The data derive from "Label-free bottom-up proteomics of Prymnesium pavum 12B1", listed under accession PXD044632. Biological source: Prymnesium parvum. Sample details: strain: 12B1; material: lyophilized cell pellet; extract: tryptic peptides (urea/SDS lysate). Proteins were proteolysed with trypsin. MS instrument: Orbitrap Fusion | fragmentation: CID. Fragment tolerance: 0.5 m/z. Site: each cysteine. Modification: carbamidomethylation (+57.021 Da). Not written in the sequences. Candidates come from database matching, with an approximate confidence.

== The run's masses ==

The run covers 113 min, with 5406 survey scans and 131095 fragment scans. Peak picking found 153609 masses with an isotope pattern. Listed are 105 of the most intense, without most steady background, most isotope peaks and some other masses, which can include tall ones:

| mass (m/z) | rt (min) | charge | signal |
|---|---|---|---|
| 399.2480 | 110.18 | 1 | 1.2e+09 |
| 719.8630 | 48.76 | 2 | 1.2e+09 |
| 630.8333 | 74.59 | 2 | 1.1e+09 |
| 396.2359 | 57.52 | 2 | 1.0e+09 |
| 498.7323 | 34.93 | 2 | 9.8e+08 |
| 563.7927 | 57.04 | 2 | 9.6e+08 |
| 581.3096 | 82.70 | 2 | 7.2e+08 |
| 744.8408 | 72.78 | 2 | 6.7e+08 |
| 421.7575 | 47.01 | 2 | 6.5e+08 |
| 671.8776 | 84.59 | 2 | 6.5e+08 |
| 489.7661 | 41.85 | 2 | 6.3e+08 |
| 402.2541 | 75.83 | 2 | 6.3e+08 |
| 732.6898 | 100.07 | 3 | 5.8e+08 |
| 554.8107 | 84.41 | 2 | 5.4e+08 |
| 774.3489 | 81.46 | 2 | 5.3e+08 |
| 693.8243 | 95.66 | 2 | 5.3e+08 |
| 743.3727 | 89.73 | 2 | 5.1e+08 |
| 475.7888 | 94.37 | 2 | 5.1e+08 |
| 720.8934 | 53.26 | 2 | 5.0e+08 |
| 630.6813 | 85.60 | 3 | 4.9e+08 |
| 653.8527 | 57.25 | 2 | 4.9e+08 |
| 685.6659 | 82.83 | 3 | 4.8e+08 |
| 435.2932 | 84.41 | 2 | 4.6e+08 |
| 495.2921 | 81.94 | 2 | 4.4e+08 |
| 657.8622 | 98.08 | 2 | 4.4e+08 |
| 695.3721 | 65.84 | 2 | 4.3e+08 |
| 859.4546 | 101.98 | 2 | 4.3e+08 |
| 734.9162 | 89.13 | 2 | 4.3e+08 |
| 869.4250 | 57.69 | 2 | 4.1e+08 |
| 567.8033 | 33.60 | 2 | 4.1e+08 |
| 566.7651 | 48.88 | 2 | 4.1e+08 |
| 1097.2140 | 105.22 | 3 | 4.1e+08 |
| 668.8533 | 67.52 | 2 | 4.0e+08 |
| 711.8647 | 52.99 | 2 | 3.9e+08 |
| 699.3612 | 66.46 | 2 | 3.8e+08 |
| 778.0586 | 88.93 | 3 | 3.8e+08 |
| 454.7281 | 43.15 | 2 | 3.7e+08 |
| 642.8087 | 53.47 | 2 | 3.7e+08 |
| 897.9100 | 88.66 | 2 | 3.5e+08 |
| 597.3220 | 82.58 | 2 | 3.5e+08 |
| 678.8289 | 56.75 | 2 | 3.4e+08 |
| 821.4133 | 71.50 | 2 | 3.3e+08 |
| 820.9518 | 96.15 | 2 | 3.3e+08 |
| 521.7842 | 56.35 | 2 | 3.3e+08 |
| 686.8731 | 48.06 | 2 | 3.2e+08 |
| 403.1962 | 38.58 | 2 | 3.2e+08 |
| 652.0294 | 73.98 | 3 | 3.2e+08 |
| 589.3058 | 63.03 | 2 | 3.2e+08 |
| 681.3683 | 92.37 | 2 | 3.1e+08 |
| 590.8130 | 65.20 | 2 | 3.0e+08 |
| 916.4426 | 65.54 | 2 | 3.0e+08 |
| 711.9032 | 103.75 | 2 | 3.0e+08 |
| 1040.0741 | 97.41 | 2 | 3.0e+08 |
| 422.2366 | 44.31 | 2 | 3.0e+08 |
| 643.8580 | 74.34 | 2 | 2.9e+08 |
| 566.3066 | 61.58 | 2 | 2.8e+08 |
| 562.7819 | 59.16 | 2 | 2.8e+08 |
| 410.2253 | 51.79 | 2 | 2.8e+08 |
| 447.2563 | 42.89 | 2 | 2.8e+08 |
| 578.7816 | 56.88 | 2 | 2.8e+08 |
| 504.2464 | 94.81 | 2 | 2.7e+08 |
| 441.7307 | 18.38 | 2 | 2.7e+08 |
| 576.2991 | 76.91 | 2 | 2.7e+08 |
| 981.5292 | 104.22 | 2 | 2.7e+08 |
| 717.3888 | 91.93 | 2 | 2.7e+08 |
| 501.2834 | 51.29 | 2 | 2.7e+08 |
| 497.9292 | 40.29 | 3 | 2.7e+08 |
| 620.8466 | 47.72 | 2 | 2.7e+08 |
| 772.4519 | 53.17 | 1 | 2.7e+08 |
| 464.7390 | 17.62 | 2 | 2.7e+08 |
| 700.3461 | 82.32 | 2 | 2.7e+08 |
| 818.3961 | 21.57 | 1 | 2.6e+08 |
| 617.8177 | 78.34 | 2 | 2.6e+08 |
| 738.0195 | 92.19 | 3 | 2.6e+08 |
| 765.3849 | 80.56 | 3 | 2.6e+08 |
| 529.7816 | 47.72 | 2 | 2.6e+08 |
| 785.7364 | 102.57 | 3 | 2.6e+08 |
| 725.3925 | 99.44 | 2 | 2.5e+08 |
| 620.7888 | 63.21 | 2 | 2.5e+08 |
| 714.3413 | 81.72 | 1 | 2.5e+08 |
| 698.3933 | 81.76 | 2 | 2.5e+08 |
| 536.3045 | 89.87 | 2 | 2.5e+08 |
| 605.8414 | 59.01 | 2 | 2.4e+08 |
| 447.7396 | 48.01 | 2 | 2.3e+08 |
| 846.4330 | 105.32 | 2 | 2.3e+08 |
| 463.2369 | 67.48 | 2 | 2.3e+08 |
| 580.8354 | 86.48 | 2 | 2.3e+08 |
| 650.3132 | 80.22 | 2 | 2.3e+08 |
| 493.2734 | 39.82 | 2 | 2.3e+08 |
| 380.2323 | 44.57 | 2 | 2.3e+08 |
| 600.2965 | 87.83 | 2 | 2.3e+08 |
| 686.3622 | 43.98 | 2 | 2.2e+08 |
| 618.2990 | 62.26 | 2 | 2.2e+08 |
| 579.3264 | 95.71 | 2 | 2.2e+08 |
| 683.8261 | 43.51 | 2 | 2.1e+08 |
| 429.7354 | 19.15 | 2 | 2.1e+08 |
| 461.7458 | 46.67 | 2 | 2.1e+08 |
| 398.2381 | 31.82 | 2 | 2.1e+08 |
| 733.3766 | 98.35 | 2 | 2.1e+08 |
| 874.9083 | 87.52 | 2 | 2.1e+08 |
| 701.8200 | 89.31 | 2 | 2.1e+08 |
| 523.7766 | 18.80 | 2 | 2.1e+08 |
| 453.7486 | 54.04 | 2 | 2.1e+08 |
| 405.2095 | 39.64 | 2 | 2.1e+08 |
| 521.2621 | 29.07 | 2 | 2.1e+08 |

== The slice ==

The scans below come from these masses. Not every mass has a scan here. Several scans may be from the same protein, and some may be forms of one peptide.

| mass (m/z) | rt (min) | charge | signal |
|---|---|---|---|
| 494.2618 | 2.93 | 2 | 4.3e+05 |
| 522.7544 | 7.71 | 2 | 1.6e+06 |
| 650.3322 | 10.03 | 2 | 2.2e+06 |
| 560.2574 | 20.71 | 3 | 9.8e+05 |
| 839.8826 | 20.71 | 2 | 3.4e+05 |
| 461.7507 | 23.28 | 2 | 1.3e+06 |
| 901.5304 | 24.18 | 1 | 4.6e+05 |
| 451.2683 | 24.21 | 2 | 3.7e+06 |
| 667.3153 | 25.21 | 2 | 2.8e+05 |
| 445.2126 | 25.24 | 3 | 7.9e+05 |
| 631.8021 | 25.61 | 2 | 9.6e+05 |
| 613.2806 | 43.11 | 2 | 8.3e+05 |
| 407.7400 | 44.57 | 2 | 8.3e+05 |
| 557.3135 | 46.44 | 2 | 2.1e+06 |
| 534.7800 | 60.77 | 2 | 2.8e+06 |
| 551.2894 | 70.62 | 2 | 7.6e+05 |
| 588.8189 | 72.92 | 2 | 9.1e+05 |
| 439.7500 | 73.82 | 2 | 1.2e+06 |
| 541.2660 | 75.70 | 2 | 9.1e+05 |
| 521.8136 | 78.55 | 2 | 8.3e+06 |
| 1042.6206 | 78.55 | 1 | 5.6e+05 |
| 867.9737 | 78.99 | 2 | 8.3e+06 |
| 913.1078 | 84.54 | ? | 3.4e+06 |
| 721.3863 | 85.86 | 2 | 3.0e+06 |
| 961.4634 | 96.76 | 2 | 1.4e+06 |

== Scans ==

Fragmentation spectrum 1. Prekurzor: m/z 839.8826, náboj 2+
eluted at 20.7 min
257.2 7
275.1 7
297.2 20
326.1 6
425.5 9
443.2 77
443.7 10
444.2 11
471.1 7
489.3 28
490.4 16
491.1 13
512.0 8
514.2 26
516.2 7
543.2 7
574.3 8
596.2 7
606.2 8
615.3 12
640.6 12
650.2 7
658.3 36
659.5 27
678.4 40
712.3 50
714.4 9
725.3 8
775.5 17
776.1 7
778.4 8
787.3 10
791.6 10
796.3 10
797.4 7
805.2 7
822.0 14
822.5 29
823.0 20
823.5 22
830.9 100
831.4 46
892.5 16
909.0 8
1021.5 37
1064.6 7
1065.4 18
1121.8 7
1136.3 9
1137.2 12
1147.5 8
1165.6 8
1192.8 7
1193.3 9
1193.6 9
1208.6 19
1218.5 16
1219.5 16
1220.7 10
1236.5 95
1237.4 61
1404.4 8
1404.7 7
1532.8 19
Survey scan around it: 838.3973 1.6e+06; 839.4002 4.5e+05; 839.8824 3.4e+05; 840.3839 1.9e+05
Best match: ERQEDENYTAPAQK (99%)
Identified fragments:
275.1	y2
443.2	y4
514.2	y5
615.3	y6
778.4	y7
892.5	y8
1021.5	y9
775.5	y13^2
543.2	b4
658.3	b5
787.3	b6
1064.6	b8
1165.6	b9
1236.5	b10
1404.7	b12
257.2	y2-H2O
1147.5	b9-H2O
1218.5	b10-H2O
1219.5	b10-NH3
830.9	precursor-H2O^2
1220.7	b10-NH3+i
1237.4	b10+i

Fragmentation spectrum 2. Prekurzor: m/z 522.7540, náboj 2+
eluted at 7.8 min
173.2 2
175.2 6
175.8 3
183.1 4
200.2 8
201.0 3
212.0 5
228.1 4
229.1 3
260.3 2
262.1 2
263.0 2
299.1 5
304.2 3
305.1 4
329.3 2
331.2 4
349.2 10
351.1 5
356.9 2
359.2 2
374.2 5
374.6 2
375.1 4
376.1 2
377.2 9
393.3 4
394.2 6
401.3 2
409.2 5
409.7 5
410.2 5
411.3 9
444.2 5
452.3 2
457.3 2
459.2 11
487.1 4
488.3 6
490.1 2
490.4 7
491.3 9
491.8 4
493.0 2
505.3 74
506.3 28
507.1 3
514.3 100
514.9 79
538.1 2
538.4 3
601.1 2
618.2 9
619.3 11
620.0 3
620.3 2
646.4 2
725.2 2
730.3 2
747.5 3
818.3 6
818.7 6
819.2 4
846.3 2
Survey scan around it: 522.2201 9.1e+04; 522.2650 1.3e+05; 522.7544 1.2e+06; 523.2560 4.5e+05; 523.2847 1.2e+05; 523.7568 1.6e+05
Best match: QVAQQDAER (99%)
Identified fragments:
175.2	y1
304.2	y2
618.2	y5
459.2	y8^2
228.1	b2
299.1	b3
200.2	a2

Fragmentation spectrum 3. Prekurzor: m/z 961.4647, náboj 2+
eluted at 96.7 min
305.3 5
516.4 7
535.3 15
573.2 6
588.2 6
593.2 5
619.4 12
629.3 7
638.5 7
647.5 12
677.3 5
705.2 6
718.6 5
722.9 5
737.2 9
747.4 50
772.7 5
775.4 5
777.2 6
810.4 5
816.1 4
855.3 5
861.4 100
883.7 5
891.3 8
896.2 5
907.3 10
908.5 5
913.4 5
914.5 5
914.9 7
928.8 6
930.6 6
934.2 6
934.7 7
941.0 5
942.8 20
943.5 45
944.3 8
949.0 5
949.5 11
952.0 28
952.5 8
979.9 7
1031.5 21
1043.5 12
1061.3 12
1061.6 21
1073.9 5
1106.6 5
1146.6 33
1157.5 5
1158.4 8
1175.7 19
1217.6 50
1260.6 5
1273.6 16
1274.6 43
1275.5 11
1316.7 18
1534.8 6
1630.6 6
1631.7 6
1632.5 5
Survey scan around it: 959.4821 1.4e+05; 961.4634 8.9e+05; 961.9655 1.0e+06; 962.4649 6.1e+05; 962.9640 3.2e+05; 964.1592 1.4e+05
Best match: LEESFVADAVNPDFAAAR (99%)
Identified fragments:
535.3	y5
747.4	y7
861.4	y8
1031.5	y10
516.4	y10^2
1146.6	y11
1217.6	y12
1316.7	y13
891.3	b8
1061.6	b10
1175.7	b11
1534.8	b14
943.5	y9-NH3
588.2	b5-H2O
1043.5	b10-H2O
1157.5	b11-H2O
677.3	a6
952.5	precursor-H2O^2

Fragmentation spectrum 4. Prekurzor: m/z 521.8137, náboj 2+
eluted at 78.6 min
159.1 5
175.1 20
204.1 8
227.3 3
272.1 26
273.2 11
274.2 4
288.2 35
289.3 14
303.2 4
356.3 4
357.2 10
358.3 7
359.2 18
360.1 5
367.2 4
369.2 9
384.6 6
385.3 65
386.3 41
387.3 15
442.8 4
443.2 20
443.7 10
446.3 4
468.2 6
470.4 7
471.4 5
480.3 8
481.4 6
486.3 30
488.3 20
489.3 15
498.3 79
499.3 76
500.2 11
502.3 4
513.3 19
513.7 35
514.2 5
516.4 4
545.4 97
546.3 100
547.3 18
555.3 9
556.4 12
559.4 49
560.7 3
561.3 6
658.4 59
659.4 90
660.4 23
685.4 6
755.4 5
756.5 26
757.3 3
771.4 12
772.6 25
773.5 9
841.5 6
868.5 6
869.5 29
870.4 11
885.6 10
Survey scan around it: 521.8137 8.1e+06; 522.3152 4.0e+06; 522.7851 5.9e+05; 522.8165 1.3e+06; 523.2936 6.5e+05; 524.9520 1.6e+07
Best match: SALLIGEAIR (99%)
Identified fragments:
175.1	y1
288.2	y2
359.2	y3
488.3	y4
545.4	y5
658.4	y6
771.4	y7
442.8	y8^2
159.1	b2
272.1	b3
385.3	b4
498.3	b5
555.3	b6
755.4	b8
868.5	b9
367.2	b4-H2O
480.3	b5-H2O
357.2	a4
360.1	y3+i

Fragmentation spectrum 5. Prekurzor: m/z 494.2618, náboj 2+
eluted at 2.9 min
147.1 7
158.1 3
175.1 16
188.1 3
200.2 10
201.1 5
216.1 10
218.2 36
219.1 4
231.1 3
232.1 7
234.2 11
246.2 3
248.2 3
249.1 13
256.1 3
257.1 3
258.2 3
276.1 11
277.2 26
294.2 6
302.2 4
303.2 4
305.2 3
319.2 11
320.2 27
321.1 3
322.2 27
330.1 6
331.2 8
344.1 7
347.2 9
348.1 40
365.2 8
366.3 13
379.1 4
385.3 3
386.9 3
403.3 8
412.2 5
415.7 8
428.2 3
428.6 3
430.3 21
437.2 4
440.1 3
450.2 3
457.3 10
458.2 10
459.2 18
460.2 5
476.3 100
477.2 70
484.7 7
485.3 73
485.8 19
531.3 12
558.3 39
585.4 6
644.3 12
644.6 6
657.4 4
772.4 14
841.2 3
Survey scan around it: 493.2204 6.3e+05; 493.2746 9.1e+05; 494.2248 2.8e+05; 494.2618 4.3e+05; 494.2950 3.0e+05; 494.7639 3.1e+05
Best match: NTQIQQQK (99%)
Identified fragments:
147.1	y1
403.3	y3
531.3	y4
644.3	y5
772.4	y6
386.9	y6^2
437.2	y7^2
216.1	b2
344.1	b3
457.3	b4
585.4	b5
385.3	y3-H2O
440.1	b4-NH3
188.1	a2
485.3	precursor-H2O^2

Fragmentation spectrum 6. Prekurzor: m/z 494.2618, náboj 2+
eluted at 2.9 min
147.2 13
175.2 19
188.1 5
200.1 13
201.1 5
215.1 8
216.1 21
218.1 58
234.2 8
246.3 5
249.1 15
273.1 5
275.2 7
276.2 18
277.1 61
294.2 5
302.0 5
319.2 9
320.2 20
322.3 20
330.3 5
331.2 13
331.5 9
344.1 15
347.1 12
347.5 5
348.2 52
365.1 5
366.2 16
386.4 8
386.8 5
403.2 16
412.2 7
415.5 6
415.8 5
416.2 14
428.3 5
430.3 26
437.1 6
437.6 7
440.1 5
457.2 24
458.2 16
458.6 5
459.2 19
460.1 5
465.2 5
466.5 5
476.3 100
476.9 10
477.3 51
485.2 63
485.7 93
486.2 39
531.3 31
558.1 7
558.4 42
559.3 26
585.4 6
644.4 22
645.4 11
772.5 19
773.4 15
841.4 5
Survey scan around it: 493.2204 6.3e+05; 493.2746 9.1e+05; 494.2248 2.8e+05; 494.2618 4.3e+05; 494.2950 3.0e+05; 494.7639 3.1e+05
Same precursor as scan 5 and at about the same time. Recurring here: that scan's b4, b5, y1, y3, y4, y5, y6 and y6^2.
Best match: NTQIQQQK (99%)
Identified fragments:
147.2	y1
275.2	y2
403.2	y3
531.3	y4
644.4	y5
772.5	y6
386.8	y6^2
216.1	b2
344.1	b3
457.2	b4
585.4	b5
841.4	b7
440.1	b4-NH3
188.1	a2
485.7	precursor-H2O^2
645.4	y5+i

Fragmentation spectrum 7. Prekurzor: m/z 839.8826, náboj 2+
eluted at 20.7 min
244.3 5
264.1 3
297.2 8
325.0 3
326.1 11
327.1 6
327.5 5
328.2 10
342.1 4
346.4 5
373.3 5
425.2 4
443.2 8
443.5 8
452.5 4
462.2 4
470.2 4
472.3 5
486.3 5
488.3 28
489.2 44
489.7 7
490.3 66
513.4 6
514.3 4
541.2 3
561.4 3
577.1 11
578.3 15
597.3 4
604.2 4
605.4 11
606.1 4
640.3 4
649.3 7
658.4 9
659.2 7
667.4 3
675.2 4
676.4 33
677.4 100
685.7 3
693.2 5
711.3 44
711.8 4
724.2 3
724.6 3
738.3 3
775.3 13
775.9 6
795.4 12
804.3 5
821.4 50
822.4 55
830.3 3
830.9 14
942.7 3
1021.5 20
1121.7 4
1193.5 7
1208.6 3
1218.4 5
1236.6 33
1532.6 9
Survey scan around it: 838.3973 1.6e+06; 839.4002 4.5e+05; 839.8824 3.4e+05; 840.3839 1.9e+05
The same precursor as scan 1 and at about the same time. The peaks in common include scan 1's b5, b10, y4, y9 and y13^2.
Best match: ERQEDENYTAPAQK (90%)
Identified fragments:
346.4	y3
443.5	y4
1021.5	y9
775.3	y13^2
658.4	b5
1236.6	b10
1532.6	b13
328.2	y3-H2O
425.2	y4-H2O
597.3	y6-H2O
640.3	b5-H2O
1218.4	b10-H2O
1208.6	a10
830.9	precursor-H2O^2

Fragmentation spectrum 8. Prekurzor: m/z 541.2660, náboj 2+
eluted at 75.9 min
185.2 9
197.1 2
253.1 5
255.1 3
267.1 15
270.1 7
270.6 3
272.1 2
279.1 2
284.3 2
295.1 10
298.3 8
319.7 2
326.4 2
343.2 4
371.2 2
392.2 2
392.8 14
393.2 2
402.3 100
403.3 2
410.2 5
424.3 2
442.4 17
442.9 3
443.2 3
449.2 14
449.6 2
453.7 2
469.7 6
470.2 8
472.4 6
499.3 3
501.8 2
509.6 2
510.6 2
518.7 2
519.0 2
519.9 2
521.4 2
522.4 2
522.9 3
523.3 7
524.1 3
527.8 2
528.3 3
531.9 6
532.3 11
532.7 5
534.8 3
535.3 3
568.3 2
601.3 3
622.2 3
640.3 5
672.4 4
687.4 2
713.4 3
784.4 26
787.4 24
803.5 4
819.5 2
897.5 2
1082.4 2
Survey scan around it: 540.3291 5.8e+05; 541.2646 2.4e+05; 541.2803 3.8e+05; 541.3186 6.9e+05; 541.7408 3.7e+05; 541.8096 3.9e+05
Best match: FFDETPLGR (99%)
Identified fragments:
442.4	y4
672.4	y6
787.4	y7
295.1	b2
410.2	b3
640.3	b5
622.2	b5-H2O
267.1	a2
532.3	precursor-H2O^2

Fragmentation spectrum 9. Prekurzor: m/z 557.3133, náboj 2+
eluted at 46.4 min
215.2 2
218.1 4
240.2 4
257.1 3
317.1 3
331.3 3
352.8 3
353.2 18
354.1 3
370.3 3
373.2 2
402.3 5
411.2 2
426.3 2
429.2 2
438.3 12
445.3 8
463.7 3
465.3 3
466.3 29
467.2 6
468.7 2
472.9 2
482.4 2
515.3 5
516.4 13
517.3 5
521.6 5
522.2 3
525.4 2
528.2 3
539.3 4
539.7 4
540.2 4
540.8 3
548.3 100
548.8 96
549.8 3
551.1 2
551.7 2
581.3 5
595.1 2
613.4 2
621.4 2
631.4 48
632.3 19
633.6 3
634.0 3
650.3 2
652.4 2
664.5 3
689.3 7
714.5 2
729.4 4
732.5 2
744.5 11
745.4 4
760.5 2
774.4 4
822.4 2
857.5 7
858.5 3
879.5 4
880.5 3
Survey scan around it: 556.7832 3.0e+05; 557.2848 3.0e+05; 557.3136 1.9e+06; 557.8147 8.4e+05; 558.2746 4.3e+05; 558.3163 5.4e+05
Best match: QQLIDAQVAK (99%)
Identified fragments:
218.1	y2
445.3	y4
516.4	y5
631.4	y6
744.5	y7
857.5	y8
257.1	b2
370.3	b3
613.4	y6-H2O
240.2	b2-NH3
353.2	b3-NH3
465.3	b4-H2O
466.3	b4-NH3
581.3	b5-NH3
879.5	b8-NH3
548.3	precursor-H2O^2
354.1	b3-NH3+i
467.2	b4-NH3+i
517.3	y5+i
632.3	y6+i
745.4	y7+i
858.5	y8+i

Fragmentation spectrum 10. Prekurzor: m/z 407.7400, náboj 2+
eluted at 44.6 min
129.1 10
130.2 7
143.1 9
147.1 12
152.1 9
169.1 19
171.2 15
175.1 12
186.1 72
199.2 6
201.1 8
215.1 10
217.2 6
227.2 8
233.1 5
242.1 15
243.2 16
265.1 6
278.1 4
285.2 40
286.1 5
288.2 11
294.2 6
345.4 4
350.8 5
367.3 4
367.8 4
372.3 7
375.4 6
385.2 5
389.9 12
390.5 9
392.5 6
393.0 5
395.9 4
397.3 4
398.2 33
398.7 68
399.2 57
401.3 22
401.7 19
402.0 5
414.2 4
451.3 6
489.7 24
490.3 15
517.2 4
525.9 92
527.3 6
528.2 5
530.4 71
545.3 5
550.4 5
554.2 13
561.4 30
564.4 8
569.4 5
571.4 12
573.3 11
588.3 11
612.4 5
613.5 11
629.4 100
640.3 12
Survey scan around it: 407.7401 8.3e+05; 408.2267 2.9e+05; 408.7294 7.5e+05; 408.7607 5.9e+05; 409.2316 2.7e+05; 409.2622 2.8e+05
Best match: GQVELLR (85%) or something else (15%)
Identified fragments:
175.1	y1
288.2	y2
401.3	y3
530.4	y4
629.4	y5
186.1	b2
285.2	b3
414.2	b4
527.3	b5
640.3	b6
169.1	b2-NH3
398.7	precursor-H2O^2

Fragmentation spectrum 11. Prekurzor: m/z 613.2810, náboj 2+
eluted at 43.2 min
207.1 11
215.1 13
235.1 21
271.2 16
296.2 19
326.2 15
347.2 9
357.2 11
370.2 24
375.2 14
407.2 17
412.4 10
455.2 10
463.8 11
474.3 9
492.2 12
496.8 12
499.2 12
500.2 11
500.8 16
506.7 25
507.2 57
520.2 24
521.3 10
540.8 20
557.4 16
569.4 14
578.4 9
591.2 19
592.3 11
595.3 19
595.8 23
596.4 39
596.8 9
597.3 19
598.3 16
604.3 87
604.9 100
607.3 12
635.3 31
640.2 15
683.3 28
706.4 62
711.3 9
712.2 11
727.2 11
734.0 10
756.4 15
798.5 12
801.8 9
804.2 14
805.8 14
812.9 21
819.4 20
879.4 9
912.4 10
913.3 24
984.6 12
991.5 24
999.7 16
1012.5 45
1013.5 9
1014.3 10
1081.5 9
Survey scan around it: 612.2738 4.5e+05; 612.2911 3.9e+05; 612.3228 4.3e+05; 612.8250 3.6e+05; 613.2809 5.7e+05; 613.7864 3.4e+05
Best match: AYGDLAQCTAR (99%)
Identified fragments:
347.2	y3
507.2	y4
635.3	y5
706.4	y6
819.4	y7
991.5	y9
235.1	b2
407.2	b4
520.2	b5
591.2	b6
879.4	b8
207.1	a2
604.3	precursor-H2O^2
521.3	b5+i

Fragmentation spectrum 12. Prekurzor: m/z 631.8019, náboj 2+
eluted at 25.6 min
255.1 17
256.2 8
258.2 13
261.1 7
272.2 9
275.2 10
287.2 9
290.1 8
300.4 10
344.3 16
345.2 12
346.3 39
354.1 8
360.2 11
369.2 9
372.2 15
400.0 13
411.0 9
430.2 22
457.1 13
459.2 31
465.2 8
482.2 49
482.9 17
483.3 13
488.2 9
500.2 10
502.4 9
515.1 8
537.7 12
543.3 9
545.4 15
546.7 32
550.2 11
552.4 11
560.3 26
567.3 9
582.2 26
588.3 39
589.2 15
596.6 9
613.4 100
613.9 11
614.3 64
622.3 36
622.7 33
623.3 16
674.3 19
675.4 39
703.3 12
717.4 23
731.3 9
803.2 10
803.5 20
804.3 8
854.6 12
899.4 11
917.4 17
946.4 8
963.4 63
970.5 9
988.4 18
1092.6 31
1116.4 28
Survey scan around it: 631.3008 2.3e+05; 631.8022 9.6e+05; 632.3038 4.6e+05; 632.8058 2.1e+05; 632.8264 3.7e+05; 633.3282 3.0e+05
Best match: VAECQDTLAQK (99%)
Identified fragments:
275.2	y2
346.3	y3
459.2	y4
560.3	y5
675.4	y6
803.5	y7
963.4	y8
482.2	y8^2
1092.6	y9
546.7	y9^2
582.2	y10^2
588.3	b5
703.3	b6
917.4	b8
988.4	b9
1116.4	b10
258.2	y2-NH3
543.3	y5-NH3
899.4	b8-H2O
970.5	b9-H2O
272.2	a3
622.7	precursor-H2O^2
589.2	b5+i

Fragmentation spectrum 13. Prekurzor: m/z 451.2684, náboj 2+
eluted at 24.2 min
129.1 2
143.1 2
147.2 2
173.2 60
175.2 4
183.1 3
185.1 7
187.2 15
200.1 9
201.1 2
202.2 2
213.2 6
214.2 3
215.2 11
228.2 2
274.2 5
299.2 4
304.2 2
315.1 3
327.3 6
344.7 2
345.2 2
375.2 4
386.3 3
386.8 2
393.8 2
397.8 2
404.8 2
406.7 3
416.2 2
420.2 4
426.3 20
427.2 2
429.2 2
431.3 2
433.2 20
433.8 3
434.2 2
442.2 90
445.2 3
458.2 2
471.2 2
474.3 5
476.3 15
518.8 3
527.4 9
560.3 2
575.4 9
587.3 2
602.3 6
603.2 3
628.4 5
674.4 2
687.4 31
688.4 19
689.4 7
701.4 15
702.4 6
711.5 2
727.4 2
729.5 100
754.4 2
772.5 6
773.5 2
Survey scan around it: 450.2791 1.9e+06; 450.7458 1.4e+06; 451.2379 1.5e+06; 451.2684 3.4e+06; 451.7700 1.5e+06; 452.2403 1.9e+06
Best match: KVVVTTTPG (99%)
Identified fragments:
173.2	y2
274.2	y3
375.2	y4
476.3	y5
575.4	y6
327.3	b3
426.3	b4
527.4	b5
628.4	b6
729.5	b7
711.5	b7-H2O
200.1	a2
442.2	precursor-H2O^2
427.2	b4+i

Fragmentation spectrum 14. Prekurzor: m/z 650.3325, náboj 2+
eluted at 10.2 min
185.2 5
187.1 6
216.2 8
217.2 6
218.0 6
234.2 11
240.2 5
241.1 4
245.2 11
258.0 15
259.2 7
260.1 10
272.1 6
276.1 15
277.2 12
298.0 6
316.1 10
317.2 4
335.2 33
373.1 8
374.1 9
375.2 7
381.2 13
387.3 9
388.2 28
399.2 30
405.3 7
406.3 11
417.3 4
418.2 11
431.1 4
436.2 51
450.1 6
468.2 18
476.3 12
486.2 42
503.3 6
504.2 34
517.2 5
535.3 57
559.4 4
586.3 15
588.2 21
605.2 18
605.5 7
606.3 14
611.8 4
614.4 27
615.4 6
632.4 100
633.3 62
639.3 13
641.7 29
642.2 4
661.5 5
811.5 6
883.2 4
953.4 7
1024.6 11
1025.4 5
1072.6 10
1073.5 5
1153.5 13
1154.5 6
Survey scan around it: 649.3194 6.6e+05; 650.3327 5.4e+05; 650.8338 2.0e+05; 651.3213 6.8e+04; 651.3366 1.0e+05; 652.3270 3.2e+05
Best match: ARPAQDTAAAAEK (99%)
Identified fragments:
276.1	y2
418.2	y4
661.5	y7
1072.6	y11
639.3	b6
811.5	b8
406.3	b8^2
953.4	b10
1024.6	b11
1153.5	b12
258.0	y2-H2O
1025.4	b11+i
1073.5	y11+i
1154.5	b12+i

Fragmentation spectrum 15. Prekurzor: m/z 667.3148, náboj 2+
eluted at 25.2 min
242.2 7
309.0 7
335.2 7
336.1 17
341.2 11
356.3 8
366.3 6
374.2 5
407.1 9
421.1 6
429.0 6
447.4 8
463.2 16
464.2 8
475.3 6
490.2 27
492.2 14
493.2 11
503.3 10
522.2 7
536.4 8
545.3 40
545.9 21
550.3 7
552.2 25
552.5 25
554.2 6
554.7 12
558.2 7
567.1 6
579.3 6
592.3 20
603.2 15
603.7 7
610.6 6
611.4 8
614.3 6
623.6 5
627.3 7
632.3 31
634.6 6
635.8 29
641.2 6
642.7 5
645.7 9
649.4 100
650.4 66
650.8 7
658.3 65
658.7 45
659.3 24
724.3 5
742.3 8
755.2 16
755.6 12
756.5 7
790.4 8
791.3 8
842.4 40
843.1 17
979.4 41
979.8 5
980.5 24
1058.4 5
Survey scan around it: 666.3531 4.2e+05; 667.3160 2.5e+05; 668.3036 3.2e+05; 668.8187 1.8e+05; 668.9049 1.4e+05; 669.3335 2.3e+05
Best match: LLQHSYEQCR (99%)
Identified fragments:
335.2	y2
463.2	y3
592.3	y4
755.2	y5
842.4	y6
979.4	y7
490.2	y7^2
492.2	b4
579.3	b5
742.3	b6
545.3	y8-H2O^2
475.3	b4-NH3
724.3	b6-H2O
658.3	precursor-H2O^2

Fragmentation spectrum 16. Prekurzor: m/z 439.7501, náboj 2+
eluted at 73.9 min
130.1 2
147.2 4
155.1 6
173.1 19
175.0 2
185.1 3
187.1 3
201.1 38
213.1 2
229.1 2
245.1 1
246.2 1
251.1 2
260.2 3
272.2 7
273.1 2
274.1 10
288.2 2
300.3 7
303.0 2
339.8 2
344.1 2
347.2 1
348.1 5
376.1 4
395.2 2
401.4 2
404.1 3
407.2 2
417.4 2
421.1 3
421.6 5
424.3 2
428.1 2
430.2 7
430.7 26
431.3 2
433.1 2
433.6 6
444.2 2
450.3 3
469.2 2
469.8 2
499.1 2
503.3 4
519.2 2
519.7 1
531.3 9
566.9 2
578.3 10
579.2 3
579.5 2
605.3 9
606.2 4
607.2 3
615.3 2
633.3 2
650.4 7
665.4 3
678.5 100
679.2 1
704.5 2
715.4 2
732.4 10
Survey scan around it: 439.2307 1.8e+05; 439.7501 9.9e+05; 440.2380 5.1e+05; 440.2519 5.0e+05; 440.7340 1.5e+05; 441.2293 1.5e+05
Best match: AEFSALLK (85%) or something else (15%)
Identified fragments:
147.2	y1
260.2	y2
531.3	y5
678.5	y6
201.1	b2
348.1	b3
732.4	b7
130.1	y1-NH3
173.1	a2
407.2	a4
430.7	precursor-H2O^2

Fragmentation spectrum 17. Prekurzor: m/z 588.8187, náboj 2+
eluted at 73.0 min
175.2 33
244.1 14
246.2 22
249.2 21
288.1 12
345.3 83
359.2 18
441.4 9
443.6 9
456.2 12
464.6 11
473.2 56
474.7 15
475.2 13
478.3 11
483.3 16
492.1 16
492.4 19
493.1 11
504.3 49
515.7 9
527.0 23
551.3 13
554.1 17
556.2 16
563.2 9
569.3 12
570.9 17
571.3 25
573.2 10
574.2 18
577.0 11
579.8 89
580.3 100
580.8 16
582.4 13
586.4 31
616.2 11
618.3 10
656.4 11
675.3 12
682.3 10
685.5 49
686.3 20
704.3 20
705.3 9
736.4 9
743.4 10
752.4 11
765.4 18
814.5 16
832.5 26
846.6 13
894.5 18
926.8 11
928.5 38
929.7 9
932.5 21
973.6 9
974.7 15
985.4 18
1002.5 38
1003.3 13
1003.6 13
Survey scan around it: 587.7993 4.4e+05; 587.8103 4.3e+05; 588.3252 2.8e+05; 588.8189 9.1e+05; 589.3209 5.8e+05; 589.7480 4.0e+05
Best match: FTNEVLQGIR (99%)
Identified fragments:
175.2	y1
288.1	y2
345.3	y3
473.2	y4
586.4	y5
685.5	y6
814.5	y7
928.5	y8
249.2	b2
492.1	b4
704.3	b6
832.5	b7
1002.5	b9
569.3	y5-NH3
475.2	b4-NH3
573.2	b5-H2O
579.8	precursor-H2O^2
686.3	y6+i
705.3	b6+i
929.7	y8+i

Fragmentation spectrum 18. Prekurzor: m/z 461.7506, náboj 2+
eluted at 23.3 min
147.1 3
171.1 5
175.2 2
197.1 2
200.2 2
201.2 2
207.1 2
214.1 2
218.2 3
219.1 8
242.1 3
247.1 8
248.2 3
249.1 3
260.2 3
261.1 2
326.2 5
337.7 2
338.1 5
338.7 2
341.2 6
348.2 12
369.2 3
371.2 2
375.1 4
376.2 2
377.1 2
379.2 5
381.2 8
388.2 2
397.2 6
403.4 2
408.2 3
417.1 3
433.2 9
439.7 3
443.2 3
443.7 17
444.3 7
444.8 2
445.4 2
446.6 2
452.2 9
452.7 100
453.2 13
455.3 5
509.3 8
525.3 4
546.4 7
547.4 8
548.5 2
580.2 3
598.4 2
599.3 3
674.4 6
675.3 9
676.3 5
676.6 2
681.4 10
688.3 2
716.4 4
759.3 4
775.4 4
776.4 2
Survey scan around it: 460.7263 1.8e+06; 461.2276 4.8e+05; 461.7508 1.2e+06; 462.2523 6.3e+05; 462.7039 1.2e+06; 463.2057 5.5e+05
Best match: QITAQYAK (95%)
Identified fragments:
147.1	y1
218.2	y2
381.2	y3
509.3	y4
580.2	y5
681.4	y6
242.1	b2
326.2	b3-NH3
397.2	b4-NH3
525.3	b5-NH3
759.3	b7-NH3
452.7	precursor-H2O^2

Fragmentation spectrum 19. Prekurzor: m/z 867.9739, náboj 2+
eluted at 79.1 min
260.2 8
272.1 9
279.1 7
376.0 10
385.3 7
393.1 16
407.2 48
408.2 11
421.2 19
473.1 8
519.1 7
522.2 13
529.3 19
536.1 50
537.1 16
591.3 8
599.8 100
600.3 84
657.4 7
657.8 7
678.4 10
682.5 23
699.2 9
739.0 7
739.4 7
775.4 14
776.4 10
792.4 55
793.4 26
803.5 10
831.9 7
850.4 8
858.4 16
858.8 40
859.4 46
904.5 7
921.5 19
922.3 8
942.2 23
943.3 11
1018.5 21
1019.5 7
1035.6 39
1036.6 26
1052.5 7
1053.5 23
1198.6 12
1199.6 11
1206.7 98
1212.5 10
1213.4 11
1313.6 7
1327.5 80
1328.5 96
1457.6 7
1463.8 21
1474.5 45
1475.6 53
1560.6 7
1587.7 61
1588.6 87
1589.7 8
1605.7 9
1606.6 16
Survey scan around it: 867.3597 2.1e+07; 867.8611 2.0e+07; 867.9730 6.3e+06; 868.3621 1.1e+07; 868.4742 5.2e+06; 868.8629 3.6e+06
Best match: LSSQIPQGGGGAPSLIPR (90%)
Identified fragments:
272.1	y2
385.3	y3
682.5	y6
1206.7	y13
529.3	b5
1053.5	b12
1463.8	b16
792.4	y8-H2O
1035.6	b12-H2O
260.2	a3
859.4	precursor-H2O^2
1036.6	b12-H2O+i

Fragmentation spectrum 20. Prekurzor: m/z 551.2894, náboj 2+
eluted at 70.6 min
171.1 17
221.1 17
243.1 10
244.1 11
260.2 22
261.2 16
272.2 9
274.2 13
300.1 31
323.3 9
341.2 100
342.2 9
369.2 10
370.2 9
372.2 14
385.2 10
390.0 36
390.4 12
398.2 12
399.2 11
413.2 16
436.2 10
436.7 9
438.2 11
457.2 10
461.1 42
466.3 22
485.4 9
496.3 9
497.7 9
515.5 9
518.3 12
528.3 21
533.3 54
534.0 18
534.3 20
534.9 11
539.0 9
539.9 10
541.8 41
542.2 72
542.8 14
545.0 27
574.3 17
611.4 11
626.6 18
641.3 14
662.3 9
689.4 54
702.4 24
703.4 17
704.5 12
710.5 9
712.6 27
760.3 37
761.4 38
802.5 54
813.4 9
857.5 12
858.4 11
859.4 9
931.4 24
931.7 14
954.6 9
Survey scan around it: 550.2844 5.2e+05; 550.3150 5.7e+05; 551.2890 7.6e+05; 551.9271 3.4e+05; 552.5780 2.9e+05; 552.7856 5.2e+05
Best match: GLELDIAGGEK (95%)
Identified fragments:
390.0	y4
461.1	y5
574.3	y6
689.4	y7
802.5	y8
931.4	y9
466.3	y9^2
171.1	b2
300.1	b3
413.2	b4
528.3	b5
641.3	b6
712.6	b7
272.2	a3
385.2	a4
542.2	precursor-H2O^2

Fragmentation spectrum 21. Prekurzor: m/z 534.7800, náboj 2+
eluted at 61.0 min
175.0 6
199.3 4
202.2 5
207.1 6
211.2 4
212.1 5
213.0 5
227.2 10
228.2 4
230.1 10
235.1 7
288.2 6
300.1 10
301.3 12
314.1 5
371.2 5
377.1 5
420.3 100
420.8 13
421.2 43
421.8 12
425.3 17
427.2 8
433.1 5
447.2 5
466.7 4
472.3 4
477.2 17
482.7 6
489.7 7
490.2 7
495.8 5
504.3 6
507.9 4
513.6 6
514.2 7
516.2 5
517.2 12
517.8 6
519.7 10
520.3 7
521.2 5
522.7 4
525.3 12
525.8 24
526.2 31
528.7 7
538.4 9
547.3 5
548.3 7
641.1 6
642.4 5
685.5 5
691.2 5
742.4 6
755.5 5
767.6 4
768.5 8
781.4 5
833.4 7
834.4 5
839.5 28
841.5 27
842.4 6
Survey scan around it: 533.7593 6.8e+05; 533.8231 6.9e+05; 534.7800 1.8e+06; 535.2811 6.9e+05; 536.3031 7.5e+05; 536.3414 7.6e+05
Best match: DNPGFIHLR (99%)
Identified fragments:
175.0	y1
288.2	y2
425.3	y3
538.4	y4
685.5	y5
742.4	y6
839.5	y7
420.3	y7^2
477.2	y8^2
230.1	b2
781.4	b7
212.1	b2-H2O
213.0	b2-NH3
514.2	b5-NH3
202.2	a2
526.2	precursor-H2O^2

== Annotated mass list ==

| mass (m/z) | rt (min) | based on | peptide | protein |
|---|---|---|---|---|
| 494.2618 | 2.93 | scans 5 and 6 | NTQIQQQK | Trichohyalin-plectin-homology domain-containing protein (A0AB34K8E8) |
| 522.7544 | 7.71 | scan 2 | QVAQQDAER | Prohibitin (A0AB34JQD7) |
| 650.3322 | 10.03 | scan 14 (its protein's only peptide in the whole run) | ARPAQDTAAAAEK | RRM domain-containing protein (A0AB34JX81) (rests on one peptide) |
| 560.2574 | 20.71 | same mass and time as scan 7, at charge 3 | ERQEDENYTAPAQK | Crooked neck-like protein 1 (A0AB34IIZ3) |
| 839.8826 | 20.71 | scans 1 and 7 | ERQEDENYTAPAQK | Crooked neck-like protein 1 (A0AB34IIZ3) |
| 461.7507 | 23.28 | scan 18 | QITAQYAK | PSY |
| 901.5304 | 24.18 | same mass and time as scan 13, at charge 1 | KVVVTTTPG | Prohibitin (A0AB34JQD7) |
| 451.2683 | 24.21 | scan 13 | KVVVTTTPG | Prohibitin (A0AB34JQD7) |
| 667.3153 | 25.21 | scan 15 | LLQHSYEQCR | PSY |
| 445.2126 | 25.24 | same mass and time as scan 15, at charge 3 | LLQHSYEQCR | PSY |
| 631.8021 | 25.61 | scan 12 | VAECQDTLAQK | Cilia- and flagella-associated protein 43 (A0AB34JPR3) |
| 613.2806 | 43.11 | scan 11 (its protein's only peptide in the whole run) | AYGDLAQCTAR | Uncharacterized protein (A0AB34J704) (rests on one peptide) |
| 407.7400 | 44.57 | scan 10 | GQVELLR | Cilia- and flagella-associated protein 43 (A0AB34JPR3) |
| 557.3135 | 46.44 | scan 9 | QQLIDAQVAK | Trichohyalin-plectin-homology domain-containing protein (A0AB34K8E8) |
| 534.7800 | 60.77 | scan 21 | DNPGFIHLR | Prohibitin (A0AB34JQD7) |
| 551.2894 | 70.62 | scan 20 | GLELDIAGGEK | ATP-dependent transporter ycf16 (A0AB34JFG9) |
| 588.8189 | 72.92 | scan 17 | FTNEVLQGIR | ATP-dependent transporter ycf16 (A0AB34JFG9) |
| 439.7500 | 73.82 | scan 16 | AEFSALLK | Cilia- and flagella-associated protein 43 (A0AB34JPR3) |
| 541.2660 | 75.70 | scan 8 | FFDETPLGR | ATP-dependent transporter ycf16 (A0AB34JFG9) |
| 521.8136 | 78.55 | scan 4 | SALLIGEAIR | Prohibitin (A0AB34JQD7) |
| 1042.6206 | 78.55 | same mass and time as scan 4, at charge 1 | SALLIGEAIR | Prohibitin (A0AB34JQD7) |
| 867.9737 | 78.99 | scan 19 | LSSQIPQGGGGAPSLIPR | Prohibitin (A0AB34JQD7) |
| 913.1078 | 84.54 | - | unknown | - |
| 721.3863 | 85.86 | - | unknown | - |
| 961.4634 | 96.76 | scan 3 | LEESFVADAVNPDFAAAR | Crooked neck-like protein 1 (A0AB34IIZ3) |

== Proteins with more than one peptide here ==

- Scans 1, 3 and 7: 2 peptides of Crooked neck-like protein 1 (AB1Y20_011725, A0AB34IIZ3). These scans cover residues 28-41 and 328-345 of its 673 residues.
- Scans 2, 4, 13, 19 and 21: 5 peptides of Prohibitin (AB1Y20_017888, A0AB34JQD7). These scans cover residues 11-28, 208-216, 241-259 and 307-315 of its 315 residues.
- Scans 5, 6 and 9: 2 peptides of Trichohyalin-plectin-homology domain-containing protein (AB1Y20_000225, A0AB34K8E8). These scans cover residues 214-221 and 322-331 of its 503 residues.
- Scans 8, 17 and 20: 3 peptides of ATP-dependent transporter ycf16 (AB1Y20_022880, A0AB34JFG9). These scans cover residues 528-537, 1121-1129 and 1381-1391 of its 1601 residues.
- Scans 10, 12 and 16: 3 peptides of Cilia- and flagella-associated protein 43 (AB1Y20_017796, A0AB34JPR3). These scans cover residues 802-816 and 1281-1291 of its 1677 residues.
- Scans 15 and 18: 2 peptides of 15-cis-phytoene synthase (PSY, A0A2D2AGZ5). These scans cover residues 117-134 of its 405 residues.